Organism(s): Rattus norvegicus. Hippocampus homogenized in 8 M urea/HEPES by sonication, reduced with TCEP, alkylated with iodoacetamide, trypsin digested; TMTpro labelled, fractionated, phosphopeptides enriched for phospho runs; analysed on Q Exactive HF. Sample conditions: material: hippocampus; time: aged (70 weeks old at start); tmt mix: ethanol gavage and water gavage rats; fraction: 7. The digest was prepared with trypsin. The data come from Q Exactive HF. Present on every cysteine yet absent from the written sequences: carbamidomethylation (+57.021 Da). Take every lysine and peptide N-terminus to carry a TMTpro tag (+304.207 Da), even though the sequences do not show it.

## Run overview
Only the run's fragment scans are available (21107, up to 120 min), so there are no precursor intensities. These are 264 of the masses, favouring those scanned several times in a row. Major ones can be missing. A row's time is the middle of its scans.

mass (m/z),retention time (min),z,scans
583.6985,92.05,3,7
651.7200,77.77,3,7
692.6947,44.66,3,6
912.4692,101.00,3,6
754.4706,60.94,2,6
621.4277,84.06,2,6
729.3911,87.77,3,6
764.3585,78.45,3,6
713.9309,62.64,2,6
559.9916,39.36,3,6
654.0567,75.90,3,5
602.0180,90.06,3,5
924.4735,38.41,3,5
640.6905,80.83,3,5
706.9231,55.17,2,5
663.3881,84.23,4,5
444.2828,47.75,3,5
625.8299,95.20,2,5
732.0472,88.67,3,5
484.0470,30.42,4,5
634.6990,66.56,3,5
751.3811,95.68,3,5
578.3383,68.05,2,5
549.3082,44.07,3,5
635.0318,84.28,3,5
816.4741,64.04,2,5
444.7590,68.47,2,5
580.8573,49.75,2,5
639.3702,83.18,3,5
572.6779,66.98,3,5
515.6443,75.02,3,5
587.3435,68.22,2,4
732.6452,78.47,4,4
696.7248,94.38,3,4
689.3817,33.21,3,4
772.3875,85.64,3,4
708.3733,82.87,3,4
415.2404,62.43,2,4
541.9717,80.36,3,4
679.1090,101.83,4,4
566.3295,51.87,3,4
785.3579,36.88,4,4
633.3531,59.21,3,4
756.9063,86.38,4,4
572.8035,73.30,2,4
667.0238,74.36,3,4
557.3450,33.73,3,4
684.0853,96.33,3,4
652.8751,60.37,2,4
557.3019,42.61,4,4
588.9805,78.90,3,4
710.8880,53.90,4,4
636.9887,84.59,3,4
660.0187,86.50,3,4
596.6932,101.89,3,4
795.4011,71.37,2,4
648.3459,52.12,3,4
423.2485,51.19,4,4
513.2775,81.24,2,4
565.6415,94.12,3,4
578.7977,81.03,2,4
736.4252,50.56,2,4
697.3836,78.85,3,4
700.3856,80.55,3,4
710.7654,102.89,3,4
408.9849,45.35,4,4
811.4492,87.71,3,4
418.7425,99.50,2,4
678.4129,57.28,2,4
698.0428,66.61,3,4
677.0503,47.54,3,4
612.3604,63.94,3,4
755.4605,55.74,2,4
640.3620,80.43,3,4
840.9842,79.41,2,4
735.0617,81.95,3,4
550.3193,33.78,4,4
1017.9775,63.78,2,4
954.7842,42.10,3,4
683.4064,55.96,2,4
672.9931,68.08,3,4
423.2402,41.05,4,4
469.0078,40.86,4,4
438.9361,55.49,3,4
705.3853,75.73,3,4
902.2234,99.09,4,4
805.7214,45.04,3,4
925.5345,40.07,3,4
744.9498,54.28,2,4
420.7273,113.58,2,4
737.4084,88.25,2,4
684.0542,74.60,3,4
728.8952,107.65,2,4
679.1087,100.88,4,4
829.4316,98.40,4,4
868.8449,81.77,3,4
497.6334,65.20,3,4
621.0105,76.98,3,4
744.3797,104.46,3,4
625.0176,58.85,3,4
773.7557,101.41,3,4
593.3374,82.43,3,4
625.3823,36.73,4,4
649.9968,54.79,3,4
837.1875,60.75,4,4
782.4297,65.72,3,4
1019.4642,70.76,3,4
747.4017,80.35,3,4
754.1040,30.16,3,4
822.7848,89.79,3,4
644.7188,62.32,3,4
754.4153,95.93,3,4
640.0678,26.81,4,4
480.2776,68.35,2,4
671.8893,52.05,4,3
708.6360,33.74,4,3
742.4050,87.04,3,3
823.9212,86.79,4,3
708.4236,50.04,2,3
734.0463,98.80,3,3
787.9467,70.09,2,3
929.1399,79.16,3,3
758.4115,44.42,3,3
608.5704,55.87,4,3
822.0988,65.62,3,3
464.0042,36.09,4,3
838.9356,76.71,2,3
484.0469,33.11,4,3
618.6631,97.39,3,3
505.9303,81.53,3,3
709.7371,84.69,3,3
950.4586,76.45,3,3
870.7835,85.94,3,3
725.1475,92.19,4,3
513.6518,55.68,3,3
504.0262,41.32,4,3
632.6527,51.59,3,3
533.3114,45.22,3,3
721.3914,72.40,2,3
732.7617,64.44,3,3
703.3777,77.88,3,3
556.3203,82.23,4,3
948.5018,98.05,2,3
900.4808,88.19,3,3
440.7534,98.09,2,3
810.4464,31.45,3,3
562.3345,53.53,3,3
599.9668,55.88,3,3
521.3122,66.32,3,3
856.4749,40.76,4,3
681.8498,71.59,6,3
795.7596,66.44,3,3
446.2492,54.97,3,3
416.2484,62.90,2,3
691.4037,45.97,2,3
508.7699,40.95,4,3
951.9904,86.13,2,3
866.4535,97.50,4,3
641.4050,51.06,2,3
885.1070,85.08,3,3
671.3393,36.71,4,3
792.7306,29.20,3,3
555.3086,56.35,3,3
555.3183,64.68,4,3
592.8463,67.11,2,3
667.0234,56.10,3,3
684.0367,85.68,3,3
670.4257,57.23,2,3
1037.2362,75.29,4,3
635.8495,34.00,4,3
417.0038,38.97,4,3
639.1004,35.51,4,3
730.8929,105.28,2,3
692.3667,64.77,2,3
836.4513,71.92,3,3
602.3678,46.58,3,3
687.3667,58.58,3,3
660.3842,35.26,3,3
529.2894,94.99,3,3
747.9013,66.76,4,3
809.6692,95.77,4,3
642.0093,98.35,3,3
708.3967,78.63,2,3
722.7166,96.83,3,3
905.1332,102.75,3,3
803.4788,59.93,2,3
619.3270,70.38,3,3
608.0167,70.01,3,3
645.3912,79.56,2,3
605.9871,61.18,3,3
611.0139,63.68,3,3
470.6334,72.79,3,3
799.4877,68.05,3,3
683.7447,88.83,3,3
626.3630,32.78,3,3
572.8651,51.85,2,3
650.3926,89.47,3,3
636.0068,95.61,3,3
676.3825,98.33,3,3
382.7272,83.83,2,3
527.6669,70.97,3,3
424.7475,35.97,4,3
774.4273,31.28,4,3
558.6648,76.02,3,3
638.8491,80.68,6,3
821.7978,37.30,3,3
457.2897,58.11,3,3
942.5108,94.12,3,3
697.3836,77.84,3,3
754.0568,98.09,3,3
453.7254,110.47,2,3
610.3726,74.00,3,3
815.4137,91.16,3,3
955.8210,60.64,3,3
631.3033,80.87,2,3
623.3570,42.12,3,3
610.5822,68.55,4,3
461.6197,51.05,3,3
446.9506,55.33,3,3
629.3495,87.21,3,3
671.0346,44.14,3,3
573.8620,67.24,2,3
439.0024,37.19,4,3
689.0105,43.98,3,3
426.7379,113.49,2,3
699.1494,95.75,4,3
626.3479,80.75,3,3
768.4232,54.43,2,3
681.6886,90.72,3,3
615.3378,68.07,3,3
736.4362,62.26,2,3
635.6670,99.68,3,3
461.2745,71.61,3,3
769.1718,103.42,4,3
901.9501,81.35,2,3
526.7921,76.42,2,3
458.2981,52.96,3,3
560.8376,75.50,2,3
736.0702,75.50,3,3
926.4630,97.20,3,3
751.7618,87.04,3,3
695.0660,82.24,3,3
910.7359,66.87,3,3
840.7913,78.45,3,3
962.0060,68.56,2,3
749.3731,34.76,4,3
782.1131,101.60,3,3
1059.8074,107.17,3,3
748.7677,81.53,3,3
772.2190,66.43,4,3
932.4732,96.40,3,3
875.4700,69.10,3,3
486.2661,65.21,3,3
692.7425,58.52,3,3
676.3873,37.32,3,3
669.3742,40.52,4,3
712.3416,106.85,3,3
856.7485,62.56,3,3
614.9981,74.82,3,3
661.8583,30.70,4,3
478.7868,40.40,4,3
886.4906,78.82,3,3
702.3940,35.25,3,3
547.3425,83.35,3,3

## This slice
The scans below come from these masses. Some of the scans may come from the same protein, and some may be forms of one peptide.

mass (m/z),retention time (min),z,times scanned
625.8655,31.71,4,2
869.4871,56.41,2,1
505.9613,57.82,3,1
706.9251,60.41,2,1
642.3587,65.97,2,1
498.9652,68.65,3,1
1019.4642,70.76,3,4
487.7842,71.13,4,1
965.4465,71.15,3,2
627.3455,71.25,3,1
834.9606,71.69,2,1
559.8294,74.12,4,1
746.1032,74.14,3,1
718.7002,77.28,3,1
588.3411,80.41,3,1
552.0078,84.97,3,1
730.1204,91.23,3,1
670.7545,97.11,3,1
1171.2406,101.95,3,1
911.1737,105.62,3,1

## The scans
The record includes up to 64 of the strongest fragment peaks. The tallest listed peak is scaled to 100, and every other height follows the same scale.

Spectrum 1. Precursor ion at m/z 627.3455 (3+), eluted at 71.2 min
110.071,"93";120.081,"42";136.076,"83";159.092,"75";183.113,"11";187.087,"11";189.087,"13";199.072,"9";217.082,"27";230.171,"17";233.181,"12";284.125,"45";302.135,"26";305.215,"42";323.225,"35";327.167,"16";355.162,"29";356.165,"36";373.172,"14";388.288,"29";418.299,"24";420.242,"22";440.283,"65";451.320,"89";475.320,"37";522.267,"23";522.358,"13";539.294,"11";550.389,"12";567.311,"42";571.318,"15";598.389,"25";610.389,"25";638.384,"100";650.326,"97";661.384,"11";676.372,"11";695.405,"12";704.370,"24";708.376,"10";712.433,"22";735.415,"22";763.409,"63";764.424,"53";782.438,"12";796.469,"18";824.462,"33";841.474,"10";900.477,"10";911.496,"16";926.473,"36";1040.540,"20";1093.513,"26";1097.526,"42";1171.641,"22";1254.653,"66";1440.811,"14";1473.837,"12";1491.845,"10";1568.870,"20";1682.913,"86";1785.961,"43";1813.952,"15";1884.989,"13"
Labelled peaks: 451.320 [y1], 598.389 [y2], 712.433 [y3], 841.474 [y4], 522.267 [b2], 650.326 [b3], 763.409 [b4], 926.473 [b5], 695.405 [y3-NH3], 735.415 [a4], 120.081 [imm. F], 136.076 [imm. Y], 305.215 [whole tag]
Potential peptides: {"GCQIYLENFK": "confident, 99%"}

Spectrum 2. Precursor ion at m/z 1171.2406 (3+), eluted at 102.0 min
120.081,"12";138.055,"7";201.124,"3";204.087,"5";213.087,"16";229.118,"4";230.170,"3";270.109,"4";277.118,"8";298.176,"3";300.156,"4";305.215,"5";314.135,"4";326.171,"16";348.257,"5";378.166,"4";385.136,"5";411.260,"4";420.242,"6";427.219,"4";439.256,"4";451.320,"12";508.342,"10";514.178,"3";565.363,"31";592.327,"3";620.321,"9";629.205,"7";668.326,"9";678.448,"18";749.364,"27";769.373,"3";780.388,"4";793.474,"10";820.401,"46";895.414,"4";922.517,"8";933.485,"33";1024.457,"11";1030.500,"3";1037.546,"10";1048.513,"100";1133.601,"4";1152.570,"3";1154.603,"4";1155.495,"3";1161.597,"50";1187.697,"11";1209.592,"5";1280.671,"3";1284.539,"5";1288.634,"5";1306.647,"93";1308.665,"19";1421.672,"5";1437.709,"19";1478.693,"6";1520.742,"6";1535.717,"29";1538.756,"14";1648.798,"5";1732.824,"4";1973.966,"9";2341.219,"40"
Labelled peaks: 451.320 [y1], 508.342 [y2], 565.363 [y3], 678.448 [y4], 793.474 [y5], 922.517 [y6], 1037.546 [y7], 1152.570 [y8], 1209.592 [y9], 1306.647 [y10], 1421.672 [y11], 1478.693 [y12], 1535.717 [y13], 1648.798 [y14], 1973.966 [y17], 420.242 [b1], 620.321 [b3], 749.364 [b4], 820.401 [b5], 933.485 [b6], 1048.513 [b7], 1161.597 [b8], 1308.665 [b9], 1437.709 [b10], 1538.756 [b11], 1288.634 [y10-H2O], 1030.500 [b7-H2O], 1520.742 [b11-H2O], 1732.824 [b13-H2O], 592.327 [a3], 1133.601 [a8], 1280.671 [a9], 201.124 [int LD-CO], 213.087 [int PD], 229.118 [int LD], 270.109 [int GDP], 277.118 [int FE], 300.156 [int ALD], 314.135 [int TPD], 326.171 [int PDL], 378.166 [int FET], 385.136 [int DPGD], 427.219 [int TPDL], 439.256 [int PDLI], 514.178 [int PGDDE], 629.205 [int PGDDED], 120.081 [imm. F], 305.215 [whole tag]
Potential peptides: {"DAEEALDIFETPDLIGGDPGDDEDLGGK": "confident, 99%"}

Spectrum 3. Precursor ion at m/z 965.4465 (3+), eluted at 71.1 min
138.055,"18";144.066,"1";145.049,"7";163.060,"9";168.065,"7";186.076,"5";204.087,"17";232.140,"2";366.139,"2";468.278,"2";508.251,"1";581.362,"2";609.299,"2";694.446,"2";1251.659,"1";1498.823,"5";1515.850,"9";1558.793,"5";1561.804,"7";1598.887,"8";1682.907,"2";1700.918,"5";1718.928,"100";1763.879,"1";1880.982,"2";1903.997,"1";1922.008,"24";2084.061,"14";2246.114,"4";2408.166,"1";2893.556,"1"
Labelled peaks: 232.140 [y2], 508.251 [y4], 609.299 [y5], 468.278 [b1], 581.362 [b2], 694.446 [b3], 138.055 [oxonium HexNAc fragment], 144.066 [oxonium HexNAc fragment], 168.065 [oxonium HexNAc-2H2O], 186.076 [oxonium HexNAc-H2O], 204.087 [oxonium HexNAc], 366.139 [oxonium HexHexNAc], 1515.850 [Y0], 1718.928 [Y1], 1922.008 [Y2], 2084.061 [Y3], 2246.114 [Y4], 2408.166 [Y5]
Potential peptides: {"YLIN[Glycan:HexNAc2Hex6]VTFEGR": "fairly confident, 90%"}

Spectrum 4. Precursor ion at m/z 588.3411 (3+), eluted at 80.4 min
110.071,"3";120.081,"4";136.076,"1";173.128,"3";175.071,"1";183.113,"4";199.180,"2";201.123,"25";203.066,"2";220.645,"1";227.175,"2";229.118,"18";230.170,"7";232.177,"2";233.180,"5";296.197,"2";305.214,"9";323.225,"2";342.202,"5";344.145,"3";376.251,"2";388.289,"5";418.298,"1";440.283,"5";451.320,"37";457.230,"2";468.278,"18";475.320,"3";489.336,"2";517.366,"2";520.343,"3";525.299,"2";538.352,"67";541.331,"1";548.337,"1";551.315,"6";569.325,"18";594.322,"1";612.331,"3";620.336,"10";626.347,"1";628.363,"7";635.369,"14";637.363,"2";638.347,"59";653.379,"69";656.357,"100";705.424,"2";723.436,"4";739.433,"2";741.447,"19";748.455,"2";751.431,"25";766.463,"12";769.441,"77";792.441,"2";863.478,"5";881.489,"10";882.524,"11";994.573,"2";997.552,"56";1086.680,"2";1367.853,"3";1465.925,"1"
Labelled peaks: 451.320 [y1], 538.352 [y2], 653.379 [y3], 766.463 [y4], 881.489 [y5], 994.573 [y6], 468.278 [b1], 569.325 [b2], 656.357 [b3], 769.441 [b4], 882.524 [b5], 997.552 [b6], 520.343 [y2-H2O], 635.369 [y3-H2O], 748.455 [y4-H2O], 863.478 [y5-H2O], 551.315 [b2-H2O], 638.347 [b3-H2O], 751.431 [b4-H2O], 440.283 [a1], 541.331 [a2], 628.363 [a3], 741.447 [a4], 173.128 [int SI-CO], 175.071 [int DS-CO], 183.113 [int SI-H2O], 199.180 [int IL-CO], 201.123 [int SI], 203.066 [int DS], 227.175 [int IL], 229.118 [int LD], 342.202 [int ILD], 344.145 [int DLD], 457.230 [int LDLD], 136.076 [imm. Y], 305.214 [whole tag]
Potential peptides: {"YTSILDLDSK": "confident, 99%"}

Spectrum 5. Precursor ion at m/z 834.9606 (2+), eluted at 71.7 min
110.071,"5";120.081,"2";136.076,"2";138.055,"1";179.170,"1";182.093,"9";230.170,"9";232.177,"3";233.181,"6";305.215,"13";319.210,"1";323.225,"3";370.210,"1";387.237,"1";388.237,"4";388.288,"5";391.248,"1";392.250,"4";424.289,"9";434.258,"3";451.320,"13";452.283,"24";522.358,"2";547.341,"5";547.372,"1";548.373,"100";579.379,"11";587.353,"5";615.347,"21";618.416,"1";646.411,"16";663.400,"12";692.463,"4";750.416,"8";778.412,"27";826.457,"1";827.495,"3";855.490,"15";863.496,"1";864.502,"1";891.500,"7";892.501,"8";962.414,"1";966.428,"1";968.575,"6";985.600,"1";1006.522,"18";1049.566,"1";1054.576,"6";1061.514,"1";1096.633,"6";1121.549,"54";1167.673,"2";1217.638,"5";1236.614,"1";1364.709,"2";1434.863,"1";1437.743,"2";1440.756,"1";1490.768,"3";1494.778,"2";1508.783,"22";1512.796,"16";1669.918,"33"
Labelled peaks: 451.320 [y1], 548.373 [y2], 663.400 [y3], 1054.576 [y6], 1217.638 [y7], 452.283 [b1], 615.347 [b2], 778.412 [b3], 891.500 [b4], 1006.522 [b5], 1121.549 [b6], 424.289 [a1], 587.353 [a2], 750.416 [a3], 863.496 [a4], 120.081 [imm. F], 136.076 [imm. Y], 305.215 [whole tag], 864.502 [a4 M+1], 892.501 [b4 M+1]
Potential peptides: {"FYYIDDPK": "confident, 99%"}

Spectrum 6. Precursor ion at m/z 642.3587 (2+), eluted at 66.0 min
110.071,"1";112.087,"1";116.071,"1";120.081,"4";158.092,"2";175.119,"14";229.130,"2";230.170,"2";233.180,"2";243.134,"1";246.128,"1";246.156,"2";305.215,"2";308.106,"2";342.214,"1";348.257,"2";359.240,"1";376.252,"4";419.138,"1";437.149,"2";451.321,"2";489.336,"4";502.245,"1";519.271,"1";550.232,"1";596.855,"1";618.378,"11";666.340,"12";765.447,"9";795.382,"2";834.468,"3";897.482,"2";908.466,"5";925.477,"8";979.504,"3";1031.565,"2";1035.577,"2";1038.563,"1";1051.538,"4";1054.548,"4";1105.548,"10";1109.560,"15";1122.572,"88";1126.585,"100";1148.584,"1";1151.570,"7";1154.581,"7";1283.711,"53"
Labelled peaks: 175.119 [y1], 246.156 [y2], 359.240 [y3], 519.271 [y4], 666.340 [y5], 795.382 [y6], 908.466 [y7], 376.252 [b1], 489.336 [b2], 618.378 [b3], 765.447 [b4], 925.477 [b5], 1038.563 [b6], 158.092 [y1-NH3], 229.130 [y2-NH3], 342.214 [y3-NH3], 502.245 [y4-NH3], 348.257 [a1], 897.482 [a5], 1283.711 [parent], 419.138 [int EFC-H2O], 437.149 [int EFC], 550.232 [int IEFC], 112.087 [imm. R-NH3], 120.081 [imm. F], 305.215 [whole tag]
Potential peptides: {"AIEFCIAR": "confident, 99%"}

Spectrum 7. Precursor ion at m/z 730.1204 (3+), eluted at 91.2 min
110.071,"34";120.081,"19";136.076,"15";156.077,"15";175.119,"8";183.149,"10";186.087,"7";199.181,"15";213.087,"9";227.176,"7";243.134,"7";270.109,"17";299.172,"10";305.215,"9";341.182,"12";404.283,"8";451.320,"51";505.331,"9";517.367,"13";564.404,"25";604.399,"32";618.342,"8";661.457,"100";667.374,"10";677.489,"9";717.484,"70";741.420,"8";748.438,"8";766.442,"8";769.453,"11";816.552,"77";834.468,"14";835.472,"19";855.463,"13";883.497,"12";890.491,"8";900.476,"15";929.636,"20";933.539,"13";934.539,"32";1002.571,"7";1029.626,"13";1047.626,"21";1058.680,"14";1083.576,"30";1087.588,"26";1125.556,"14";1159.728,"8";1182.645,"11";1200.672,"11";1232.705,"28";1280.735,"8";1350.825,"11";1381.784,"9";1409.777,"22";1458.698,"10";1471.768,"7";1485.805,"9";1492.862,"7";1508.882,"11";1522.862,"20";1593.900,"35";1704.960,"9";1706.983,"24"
Labelled peaks: 451.320 [y1], 564.404 [y2], 661.457 [y3], 1029.626 [y7], 505.331 [b2], 604.399 [b3], 717.484 [b4], 816.552 [b5], 929.636 [b6], 1058.680 [b7], 1159.728 [b8], 270.109 [int PDG], 305.215 [whole tag]
Potential peptides: {"TVVIVIETPDGVPIK": "confident, 98%"}

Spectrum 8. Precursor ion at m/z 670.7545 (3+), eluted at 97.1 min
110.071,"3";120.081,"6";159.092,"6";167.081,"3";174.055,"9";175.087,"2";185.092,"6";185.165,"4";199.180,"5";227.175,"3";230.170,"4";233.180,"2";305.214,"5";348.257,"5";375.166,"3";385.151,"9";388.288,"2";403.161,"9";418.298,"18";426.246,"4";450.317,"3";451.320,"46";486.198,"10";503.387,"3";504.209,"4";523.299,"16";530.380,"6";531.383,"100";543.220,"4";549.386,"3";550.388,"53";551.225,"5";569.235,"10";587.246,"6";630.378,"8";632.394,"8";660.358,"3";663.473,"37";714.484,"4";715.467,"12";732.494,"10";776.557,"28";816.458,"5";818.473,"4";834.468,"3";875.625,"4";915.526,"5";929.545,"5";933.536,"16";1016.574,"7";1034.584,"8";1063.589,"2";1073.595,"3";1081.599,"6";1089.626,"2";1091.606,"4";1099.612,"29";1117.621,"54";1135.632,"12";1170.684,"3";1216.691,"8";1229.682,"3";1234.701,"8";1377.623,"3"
Labelled peaks: 451.320 [y1], 550.388 [y2], 663.473 [y3], 776.557 [y4], 875.625 [y5], 418.298 [b1], 531.383 [b2], 715.467 [b4], 933.536 [b5], 1034.584 [b6], 1135.632 [b7], 1234.701 [b8], 915.526 [b5-H2O], 1016.574 [b6-H2O], 1117.621 [b7-H2O], 1216.691 [b8-H2O], 503.387 [a2], 167.081 [int PS-H2O], 185.092 [int PS], 199.180 [int IL-CO], 227.175 [int IL], 385.151 [int PSW[Dioxidation]-H2O], 403.161 [int PSW[Dioxidation]], 504.209 [int PSW[Dioxidation]T], 159.092 [imm. W], 305.214 [whole tag]
Potential peptides: {"LIPSW[Dioxidation]TTVILVK": "fairly confident, 90%"}

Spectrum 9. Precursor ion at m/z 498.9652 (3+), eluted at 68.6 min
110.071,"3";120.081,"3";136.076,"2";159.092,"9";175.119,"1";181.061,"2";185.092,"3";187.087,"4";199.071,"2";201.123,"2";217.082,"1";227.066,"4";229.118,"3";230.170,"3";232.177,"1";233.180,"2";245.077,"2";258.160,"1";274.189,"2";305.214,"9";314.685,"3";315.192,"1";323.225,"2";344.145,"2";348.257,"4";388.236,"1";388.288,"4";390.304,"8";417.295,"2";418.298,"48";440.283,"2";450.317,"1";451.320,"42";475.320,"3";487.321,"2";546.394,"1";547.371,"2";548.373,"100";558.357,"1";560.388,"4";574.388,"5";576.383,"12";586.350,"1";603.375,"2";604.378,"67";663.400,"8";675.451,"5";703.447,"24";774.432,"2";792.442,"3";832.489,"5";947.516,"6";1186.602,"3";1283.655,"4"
Labelled peaks: 451.320 [y1], 548.373 [y2], 663.400 [y3], 792.442 [y4], 418.298 [b1], 604.378 [b2], 703.447 [b3], 832.489 [b4], 947.516 [b5], 774.432 [y4-H2O], 390.304 [a1], 576.383 [a2], 675.451 [a3], 201.123 [int VE-CO], 217.082 [int ED-CO], 227.066 [int ED-H2O], 229.118 [int VE], 245.077 [int ED], 344.145 [int VED], 159.092 [imm. W], 305.214 [whole tag]
Potential peptides: {"LWVEDPK": "confident, 99%"}

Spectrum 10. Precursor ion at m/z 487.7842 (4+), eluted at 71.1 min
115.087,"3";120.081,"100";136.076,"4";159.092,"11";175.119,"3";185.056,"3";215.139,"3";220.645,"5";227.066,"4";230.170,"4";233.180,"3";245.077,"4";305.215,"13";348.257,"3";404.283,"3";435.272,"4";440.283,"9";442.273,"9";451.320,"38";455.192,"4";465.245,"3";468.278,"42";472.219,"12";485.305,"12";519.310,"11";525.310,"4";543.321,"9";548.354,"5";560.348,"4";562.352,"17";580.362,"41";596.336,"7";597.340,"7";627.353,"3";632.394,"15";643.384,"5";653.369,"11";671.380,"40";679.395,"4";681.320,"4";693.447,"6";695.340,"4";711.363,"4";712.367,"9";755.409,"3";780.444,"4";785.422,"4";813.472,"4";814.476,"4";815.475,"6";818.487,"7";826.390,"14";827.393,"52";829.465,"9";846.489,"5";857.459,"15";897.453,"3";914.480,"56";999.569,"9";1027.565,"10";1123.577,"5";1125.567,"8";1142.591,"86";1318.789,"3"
Labelled peaks: 451.320 [y1], 580.362 [y2], 693.447 [y3], 442.273 [b1], 543.321 [b2], 671.380 [b3], 857.459 [b4], 914.480 [b5], 1027.565 [b6], 1142.591 [b7], 562.352 [y2-H2O], 525.310 [b2-H2O], 653.369 [b3-H2O], 897.453 [b5-NH3], 1125.567 [b7-NH3], 643.384 [a3], 829.465 [a4], 999.569 [a6], 472.219 [int WGID], 159.092 [imm. W], 305.215 [whole tag]
Potential peptides: {"HTQWGIDILEK": "confident, 99%"}

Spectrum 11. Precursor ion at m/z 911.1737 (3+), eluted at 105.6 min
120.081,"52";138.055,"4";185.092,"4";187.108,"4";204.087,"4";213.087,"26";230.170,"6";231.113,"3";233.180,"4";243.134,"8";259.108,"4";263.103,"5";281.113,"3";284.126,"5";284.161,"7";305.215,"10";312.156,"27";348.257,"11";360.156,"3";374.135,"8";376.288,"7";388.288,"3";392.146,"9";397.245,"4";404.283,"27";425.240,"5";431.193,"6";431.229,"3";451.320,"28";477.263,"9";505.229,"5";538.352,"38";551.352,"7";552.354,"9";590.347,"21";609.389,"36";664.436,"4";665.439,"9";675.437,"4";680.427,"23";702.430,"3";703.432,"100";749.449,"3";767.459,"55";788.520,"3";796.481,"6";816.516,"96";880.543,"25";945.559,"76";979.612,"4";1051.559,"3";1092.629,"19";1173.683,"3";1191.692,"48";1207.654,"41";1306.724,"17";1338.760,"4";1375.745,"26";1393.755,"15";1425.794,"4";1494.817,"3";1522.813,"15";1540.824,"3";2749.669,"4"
Labelled peaks: 451.320 [y1], 538.352 [y2], 609.389 [y3], 680.427 [y4], 767.459 [y5], 880.543 [y6], 979.612 [y7], 1191.692 [y9], 1338.760 [y10], 1425.794 [y11], 477.263 [b2], 590.347 [b3], 703.432 [b4], 816.516 [b5], 945.559 [b6], 1092.629 [b7], 1207.654 [b8], 1306.724 [b9], 1393.755 [b10], 1540.824 [b11], 749.449 [y5-H2O], 1173.683 [y9-H2O], 1375.745 [b10-H2O], 1522.813 [b11-H2O], 675.437 [a4], 788.520 [a5], 185.092 [int PD-CO], 187.108 [int VS], 213.087 [int PD], 243.134 [int IE], 263.103 [int FD], 312.156 [int PDV], 360.156 [int FPD], 374.135 [int EFD-H2O], 392.146 [int EFD], 425.240 [int PDVI], 431.229 [int VSFP], 505.229 [int IEFD], 120.081 [imm. F], 305.215 [whole tag]
Potential peptides: {"GDLLIEFDVSFPDVISAASK": "confident, 99%"}

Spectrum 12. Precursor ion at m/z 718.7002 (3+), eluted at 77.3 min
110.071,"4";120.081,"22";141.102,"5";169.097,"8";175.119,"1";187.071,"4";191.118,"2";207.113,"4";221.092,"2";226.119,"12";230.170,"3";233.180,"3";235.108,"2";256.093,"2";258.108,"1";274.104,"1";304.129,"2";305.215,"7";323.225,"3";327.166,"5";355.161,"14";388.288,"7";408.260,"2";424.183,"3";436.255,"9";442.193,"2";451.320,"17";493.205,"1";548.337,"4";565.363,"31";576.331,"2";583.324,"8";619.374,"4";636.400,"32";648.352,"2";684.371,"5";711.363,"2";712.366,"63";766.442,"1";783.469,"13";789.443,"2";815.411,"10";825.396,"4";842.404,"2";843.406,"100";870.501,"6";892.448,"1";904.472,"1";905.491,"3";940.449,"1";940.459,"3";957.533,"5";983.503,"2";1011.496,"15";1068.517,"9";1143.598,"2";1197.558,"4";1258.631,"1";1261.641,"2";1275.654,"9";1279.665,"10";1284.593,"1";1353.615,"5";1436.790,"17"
Labelled peaks: 451.320 [y1], 565.363 [y2], 636.400 [y3], 783.469 [y4], 870.501 [y5], 957.533 [y6], 1143.598 [y8], 436.255 [b1], 583.324 [b2], 712.366 [b3], 843.406 [b4], 940.459 [b5], 1011.496 [b6], 1068.517 [b7], 1197.558 [b8], 1284.593 [b9], 548.337 [y2-NH3], 619.374 [y3-NH3], 766.442 [y4-NH3], 825.396 [b4-H2O], 1353.615 [b10-H2O], 408.260 [a1], 684.371 [a3], 815.411 [a4], 983.503 [a6], 141.102 [int PA-CO], 169.097 [int PA], 187.071 [int GE], 207.113 [int SF-CO], 226.119 [int PAG], 235.108 [int SF], 256.093 [int GES-H2O], 258.108 [int AGE], 274.104 [int GES], 355.161 [int PAGE], 442.193 [int PAGES], 120.081 [imm. F], 305.215 [whole tag]
Potential peptides: {"MFEMPAGESSFANK": "confident, 99%"}

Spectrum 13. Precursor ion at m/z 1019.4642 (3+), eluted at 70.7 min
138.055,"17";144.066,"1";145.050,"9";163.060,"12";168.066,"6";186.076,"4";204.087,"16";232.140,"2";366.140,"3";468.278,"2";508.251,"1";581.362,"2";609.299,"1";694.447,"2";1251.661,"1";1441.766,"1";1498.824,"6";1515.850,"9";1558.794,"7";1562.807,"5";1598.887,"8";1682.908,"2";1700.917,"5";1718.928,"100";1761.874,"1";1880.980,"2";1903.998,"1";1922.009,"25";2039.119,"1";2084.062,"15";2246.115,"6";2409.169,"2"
Labelled peaks: 232.140 [y2], 508.251 [y4], 609.299 [y5], 468.278 [b1], 581.362 [b2], 694.447 [b3], 138.055 [oxonium HexNAc fragment], 144.066 [oxonium HexNAc fragment], 168.066 [oxonium HexNAc-2H2O], 186.076 [oxonium HexNAc-H2O], 204.087 [oxonium HexNAc], 366.140 [oxonium HexHexNAc], 1515.850 [Y0], 1718.928 [Y1], 1922.009 [Y2], 2084.062 [Y3], 2246.115 [Y4]
Potential peptides: {"YLIN[Glycan:HexNAc2Hex7]VTFEGR": "fairly confident, 90%"}

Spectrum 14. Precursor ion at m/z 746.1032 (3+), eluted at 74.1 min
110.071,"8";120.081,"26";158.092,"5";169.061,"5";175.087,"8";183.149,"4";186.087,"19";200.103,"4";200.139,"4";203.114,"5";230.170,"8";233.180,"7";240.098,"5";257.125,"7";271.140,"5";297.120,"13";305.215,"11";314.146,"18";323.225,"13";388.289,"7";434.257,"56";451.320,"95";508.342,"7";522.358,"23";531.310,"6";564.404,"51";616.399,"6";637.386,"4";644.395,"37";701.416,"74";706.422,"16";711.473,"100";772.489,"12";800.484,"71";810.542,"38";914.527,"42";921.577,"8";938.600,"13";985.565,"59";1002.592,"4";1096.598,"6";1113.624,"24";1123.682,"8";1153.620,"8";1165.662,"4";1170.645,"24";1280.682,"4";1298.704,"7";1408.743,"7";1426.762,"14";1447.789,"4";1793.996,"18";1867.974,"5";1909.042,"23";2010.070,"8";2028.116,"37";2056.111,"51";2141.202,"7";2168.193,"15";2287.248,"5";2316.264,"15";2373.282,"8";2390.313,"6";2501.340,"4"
Labelled peaks: 451.320 [y1], 564.404 [y2], 711.473 [y3], 810.542 [y4], 938.600 [y5], 1123.682 [y7], 434.257 [b1], 531.310 [b2], 644.395 [b3], 701.416 [b4], 800.484 [b5], 914.527 [b6], 985.565 [b7], 1113.624 [b8], 1170.645 [b9], 1298.704 [b10], 1426.762 [b11], 921.577 [y5-NH3], 1096.598 [b8-NH3], 1153.620 [b9-NH3], 1280.682 [b10-H2O], 1408.743 [b11-H2O], 616.399 [a3], 772.489 [a5], 158.092 [int NA-CO], 186.087 [int NA], 200.103 [int AQ], 257.125 [int QQ], 271.140 [int GVN], 314.146 [int NAQ], 120.081 [imm. F], 305.215 [whole tag]
Potential peptides: {"EPLGVNAQGQQVFLK": "confident, 99%"}

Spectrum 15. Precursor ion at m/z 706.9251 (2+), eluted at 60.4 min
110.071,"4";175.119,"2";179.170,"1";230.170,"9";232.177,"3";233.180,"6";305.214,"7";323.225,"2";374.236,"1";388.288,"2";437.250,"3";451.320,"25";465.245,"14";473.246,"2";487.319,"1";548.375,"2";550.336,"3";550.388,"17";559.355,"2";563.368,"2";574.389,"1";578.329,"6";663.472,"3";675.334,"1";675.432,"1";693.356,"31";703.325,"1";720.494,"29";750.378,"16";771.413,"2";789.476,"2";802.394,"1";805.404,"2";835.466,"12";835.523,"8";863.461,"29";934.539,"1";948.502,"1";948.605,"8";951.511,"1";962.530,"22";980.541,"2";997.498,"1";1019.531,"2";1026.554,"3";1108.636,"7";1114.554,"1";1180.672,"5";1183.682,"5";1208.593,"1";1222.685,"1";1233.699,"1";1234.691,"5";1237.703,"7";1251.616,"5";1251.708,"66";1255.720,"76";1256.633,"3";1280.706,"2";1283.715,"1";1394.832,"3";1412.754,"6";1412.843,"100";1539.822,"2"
Labelled peaks: 451.320 [y1], 550.388 [y2], 663.472 [y3], 720.494 [y4], 835.523 [y5], 948.605 [y6], 465.245 [b1], 578.329 [b2], 693.356 [b3], 750.378 [b4], 863.461 [b5], 962.530 [b6], 437.250 [a1], 550.336 [a2], 835.466 [a5], 934.539 [a6], 1412.843 [parent], 305.214 [whole tag]
Potential peptides: {"CLDGIVK": "confident, 99%"}

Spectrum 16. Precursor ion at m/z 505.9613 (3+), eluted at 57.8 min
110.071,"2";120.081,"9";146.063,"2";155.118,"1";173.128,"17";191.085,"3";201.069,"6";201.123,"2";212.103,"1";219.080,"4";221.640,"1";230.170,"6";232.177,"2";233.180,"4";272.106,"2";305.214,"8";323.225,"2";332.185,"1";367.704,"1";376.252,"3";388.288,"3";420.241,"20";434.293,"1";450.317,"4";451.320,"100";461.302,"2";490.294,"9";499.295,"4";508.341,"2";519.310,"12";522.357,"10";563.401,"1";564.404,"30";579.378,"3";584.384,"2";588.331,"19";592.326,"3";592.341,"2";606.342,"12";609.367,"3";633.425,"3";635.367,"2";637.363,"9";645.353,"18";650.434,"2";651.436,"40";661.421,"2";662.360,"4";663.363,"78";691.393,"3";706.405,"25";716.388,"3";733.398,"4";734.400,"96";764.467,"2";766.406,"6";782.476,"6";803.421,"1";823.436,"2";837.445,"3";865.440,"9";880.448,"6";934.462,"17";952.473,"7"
Labelled peaks: 451.320 [y1], 564.404 [y2], 651.436 [y3], 782.476 [y4], 420.241 [b1], 519.310 [b2], 606.342 [b3], 663.363 [b4], 734.400 [b5], 865.440 [b6], 952.473 [b7], 434.293 [y1-NH3], 633.425 [y3-H2O], 764.467 [y4-H2O], 588.331 [b3-H2O], 645.353 [b4-H2O], 716.388 [b5-H2O], 934.462 [b7-H2O], 635.367 [a4], 706.405 [a5], 837.445 [a6], 173.128 [int SL-CO], 191.085 [int MS-CO], 201.069 [int MS-H2O], 201.123 [int SL], 219.080 [int MS], 305.214 [whole tag]
Potential peptides: {"DVSGAMSLK": "confident, 99%"}

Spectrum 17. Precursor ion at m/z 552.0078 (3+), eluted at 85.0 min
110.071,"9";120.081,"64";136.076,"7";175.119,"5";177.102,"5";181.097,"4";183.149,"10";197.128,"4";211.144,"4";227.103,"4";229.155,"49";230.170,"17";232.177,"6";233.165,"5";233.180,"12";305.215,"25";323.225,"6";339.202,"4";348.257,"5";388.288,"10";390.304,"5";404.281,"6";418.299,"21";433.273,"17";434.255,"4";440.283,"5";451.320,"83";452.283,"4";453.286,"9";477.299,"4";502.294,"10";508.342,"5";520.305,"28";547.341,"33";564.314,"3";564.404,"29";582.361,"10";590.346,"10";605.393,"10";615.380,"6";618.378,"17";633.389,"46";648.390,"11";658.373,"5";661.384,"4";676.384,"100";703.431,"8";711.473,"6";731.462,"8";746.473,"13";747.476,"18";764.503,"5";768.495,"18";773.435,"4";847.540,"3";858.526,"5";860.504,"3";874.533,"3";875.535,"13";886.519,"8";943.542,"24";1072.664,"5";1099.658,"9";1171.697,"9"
Labelled peaks: 451.320 [y1], 564.404 [y2], 711.473 [y3], 768.495 [y4], 418.299 [b1], 547.341 [b2], 676.384 [b3], 773.435 [b4], 886.519 [b5], 943.542 [b6], 658.373 [b3-H2O], 390.304 [a1], 648.390 [a3], 858.526 [a5], 183.149 [int PL-CO], 211.144 [int PL], 227.103 [int EP], 120.081 [imm. F], 305.215 [whole tag]
Potential peptides: {"LEEPLGFIK": "confident, 99%"}

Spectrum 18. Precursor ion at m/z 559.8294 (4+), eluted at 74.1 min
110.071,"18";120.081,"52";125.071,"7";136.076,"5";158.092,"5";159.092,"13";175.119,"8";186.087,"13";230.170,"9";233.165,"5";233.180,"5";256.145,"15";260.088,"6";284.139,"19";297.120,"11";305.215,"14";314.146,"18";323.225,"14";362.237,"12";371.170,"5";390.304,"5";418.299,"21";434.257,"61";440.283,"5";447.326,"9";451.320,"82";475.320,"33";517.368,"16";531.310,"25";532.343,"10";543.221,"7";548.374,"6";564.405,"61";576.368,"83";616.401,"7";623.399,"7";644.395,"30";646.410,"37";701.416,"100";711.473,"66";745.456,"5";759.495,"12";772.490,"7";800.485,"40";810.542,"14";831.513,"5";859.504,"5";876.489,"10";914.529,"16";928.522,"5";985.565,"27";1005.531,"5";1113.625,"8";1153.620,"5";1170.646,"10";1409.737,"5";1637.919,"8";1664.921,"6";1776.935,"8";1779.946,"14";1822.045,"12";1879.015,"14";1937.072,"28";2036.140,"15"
The same neutral mass as scan 14, in a different charge state and at about the same time. Recurring here: scan 14's b6, b7, b8, b9, y1, y2, y3 and y4.
Labelled peaks: 451.320 [y1], 564.405 [y2], 711.473 [y3], 810.542 [y4], 434.257 [b1], 531.310 [b2], 644.395 [b3], 701.416 [b4], 800.485 [b5], 914.529 [b6], 985.565 [b7], 1113.625 [b8], 1170.646 [b9], 1153.620 [b9-NH3], 1409.737 [b11-NH3], 616.401 [a3], 772.490 [a5], 158.092 [int NA-CO], 186.087 [int NA], 314.146 [int NAQ], 371.170 [int NAQG], 120.081 [imm. F], 305.215 [whole tag]
Potential peptides: {"EPLGVNAQGQQVFLK": "confident, 99%"}

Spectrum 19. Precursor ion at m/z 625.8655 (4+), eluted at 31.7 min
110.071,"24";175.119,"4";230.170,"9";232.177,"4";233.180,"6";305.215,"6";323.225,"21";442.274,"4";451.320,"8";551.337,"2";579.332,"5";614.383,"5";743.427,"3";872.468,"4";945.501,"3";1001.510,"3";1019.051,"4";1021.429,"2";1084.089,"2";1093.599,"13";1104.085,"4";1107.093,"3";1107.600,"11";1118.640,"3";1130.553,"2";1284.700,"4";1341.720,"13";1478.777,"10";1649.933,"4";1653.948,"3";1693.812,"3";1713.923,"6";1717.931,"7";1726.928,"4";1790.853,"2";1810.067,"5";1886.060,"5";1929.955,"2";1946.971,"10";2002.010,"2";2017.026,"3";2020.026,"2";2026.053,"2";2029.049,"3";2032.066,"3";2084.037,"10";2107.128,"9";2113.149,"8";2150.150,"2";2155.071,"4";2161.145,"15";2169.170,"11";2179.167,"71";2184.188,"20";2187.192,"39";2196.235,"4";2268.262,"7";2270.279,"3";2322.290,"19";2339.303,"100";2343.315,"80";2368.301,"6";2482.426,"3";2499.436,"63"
Labelled peaks: 451.320 [y1], 614.383 [y2], 743.427 [y3], 872.468 [y4], 1001.510 [y5], 1130.553 [y6], 305.215 [whole tag]
Potential peptides: {"KNSKEEEEYK": "fairly confident, 90%"}

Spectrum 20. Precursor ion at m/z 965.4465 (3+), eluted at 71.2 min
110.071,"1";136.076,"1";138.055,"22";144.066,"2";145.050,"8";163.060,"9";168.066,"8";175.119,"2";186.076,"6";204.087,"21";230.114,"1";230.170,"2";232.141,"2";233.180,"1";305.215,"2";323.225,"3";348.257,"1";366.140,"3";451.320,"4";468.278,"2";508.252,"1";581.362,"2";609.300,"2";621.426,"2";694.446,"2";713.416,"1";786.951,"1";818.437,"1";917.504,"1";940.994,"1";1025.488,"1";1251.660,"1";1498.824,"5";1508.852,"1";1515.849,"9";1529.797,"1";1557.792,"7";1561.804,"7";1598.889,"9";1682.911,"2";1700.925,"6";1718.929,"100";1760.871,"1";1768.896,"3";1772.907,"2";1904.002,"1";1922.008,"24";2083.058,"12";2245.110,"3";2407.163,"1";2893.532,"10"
Labelled peaks: 175.119 [y1], 232.141 [y2], 508.252 [y4], 609.300 [y5], 468.278 [b1], 581.362 [b2], 694.446 [b3], 138.055 [oxonium HexNAc fragment], 144.066 [oxonium HexNAc fragment], 168.066 [oxonium HexNAc-2H2O], 186.076 [oxonium HexNAc-H2O], 204.087 [oxonium HexNAc], 366.140 [oxonium HexHexNAc], 1515.849 [Y0], 1718.929 [Y1], 1922.008 [Y2], 136.076 [imm. Y], 305.215 [whole tag]
Potential peptides: {"YLIN[Glycan:HexNAc2Hex6]VTFEGR": "fairly confident, 90%"}

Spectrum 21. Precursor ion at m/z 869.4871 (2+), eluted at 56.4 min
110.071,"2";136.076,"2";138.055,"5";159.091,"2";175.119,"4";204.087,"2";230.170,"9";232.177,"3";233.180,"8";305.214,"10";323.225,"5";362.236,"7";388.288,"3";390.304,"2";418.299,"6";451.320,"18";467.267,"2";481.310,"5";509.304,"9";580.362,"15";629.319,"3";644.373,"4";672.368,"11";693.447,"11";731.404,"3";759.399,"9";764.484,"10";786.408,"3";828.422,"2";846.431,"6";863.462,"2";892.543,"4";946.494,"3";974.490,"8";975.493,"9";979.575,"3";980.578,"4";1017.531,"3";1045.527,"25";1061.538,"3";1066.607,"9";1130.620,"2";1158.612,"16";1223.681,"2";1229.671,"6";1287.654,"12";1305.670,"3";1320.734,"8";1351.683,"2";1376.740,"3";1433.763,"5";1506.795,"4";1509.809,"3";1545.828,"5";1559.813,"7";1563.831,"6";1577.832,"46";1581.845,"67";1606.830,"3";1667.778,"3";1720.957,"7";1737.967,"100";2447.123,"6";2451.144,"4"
Labelled peaks: 451.320 [y1], 580.362 [y2], 693.447 [y3], 764.484 [y4], 892.543 [y5], 979.575 [y6], 1066.607 [y7], 1229.671 [y8], 1376.740 [y9], 362.236 [b1], 509.304 [b2], 672.368 [b3], 759.399 [b4], 846.431 [b5], 974.490 [b6], 1045.527 [b7], 1158.612 [b8], 1287.654 [b9], 828.422 [b5-H2O], 481.310 [a2], 644.373 [a3], 731.404 [a4], 946.494 [a6], 1017.531 [a7], 1130.620 [a8], 1737.967 [parent], 136.076 [imm. Y], 305.214 [whole tag], 975.493 [b6 M+1], 980.578 [y6 M+1]
Potential peptides: {"GFYSSQAIEK": "confident, 99%"}

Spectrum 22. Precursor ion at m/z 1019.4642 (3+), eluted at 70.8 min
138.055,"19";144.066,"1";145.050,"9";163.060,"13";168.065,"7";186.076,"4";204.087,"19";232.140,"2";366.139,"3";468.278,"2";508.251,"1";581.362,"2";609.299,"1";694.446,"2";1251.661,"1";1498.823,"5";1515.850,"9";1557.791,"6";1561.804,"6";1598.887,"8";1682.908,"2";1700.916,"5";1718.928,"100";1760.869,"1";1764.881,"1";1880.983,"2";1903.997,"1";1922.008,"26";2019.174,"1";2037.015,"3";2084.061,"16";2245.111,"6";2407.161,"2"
Labelled peaks: 232.140 [y2], 508.251 [y4], 609.299 [y5], 468.278 [b1], 581.362 [b2], 694.446 [b3], 138.055 [oxonium HexNAc fragment], 144.066 [oxonium HexNAc fragment], 168.065 [oxonium HexNAc-2H2O], 186.076 [oxonium HexNAc-H2O], 204.087 [oxonium HexNAc], 366.139 [oxonium HexHexNAc], 1515.850 [Y0], 1718.928 [Y1], 1922.008 [Y2], 2084.061 [Y3]
Potential peptides: {"YLIN[Glycan:HexNAc2Hex7]VTFEGR": "fairly confident, 90%"}

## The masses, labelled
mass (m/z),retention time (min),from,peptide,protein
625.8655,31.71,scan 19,KNSKEEEEYK,Fnbp1
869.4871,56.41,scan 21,GFYSSQAIEK,Smcr8
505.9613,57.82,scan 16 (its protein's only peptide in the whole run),DVSGAMSLK,Gjc3 (rests on one peptide)
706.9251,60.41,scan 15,CLDGIVK,Fnbp1
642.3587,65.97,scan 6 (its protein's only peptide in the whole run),AIEFCIAR,Tpp2 (rests on one peptide)
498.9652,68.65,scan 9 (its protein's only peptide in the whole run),LWVEDPK,Wnk2 (rests on one peptide)
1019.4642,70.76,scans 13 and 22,YLIN[Glycan:HexNAc2Hex7]VTFEGR,Grin2b
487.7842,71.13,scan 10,HTQWGIDILEK,Fnbp1
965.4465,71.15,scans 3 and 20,YLIN[Glycan:HexNAc2Hex6]VTFEGR,Grin2b
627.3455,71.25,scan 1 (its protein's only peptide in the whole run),GCQIYLENFK,Enpep (rests on one peptide)
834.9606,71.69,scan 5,FYYIDDPK,a variant or close relative of C3
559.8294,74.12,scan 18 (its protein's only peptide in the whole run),EPLGVNAQGQQVFLK,Aco1 (rests on one peptide)
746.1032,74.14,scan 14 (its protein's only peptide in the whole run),EPLGVNAQGQQVFLK,Aco1 (rests on one peptide)
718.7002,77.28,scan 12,MFEMPAGESSFANK,Grin2b
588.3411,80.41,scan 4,YTSILDLDSK,Smcr8
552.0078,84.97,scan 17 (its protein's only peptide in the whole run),LEEPLGFIK,Sypl2 (rests on one peptide)
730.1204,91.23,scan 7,TVVIVIETPDGVPIK,C3
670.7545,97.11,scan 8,LIPSW[Dioxidation]TTVILVK,Camkk1
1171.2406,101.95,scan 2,DAEEALDIFETPDLIGGDPGDDEDLGGK,Kcnc2
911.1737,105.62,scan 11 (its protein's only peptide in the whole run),GDLLIEFDVSFPDVISAASK,Dnajb4 (rests on one peptide)

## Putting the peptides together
- Scans 3, 12, 13, 20 and 22: 2 peptides of Glutamate receptor ionotropic, NMDA 2B (Grin2b, Q00960). These scans cover residues 338-347 and 1339-1352 of its 1482 residues.
- Scans 4 and 21: 2 peptides of SMCR8-C9orf72 complex subunit (Smcr8, D3ZJR6). These scans cover residues 223-232 and 804-813 of its 935 residues.
- Scans 5 and 7: 2 peptides of Complement C3 (C3, P01026) or of its close relatives.
- Scans 10, 15 and 19: 3 peptides of Formin-binding protein 1 (Fnbp1, Q8R511). These scans cover residues 17-27, 57-66 and 248-254 of its 616 residues.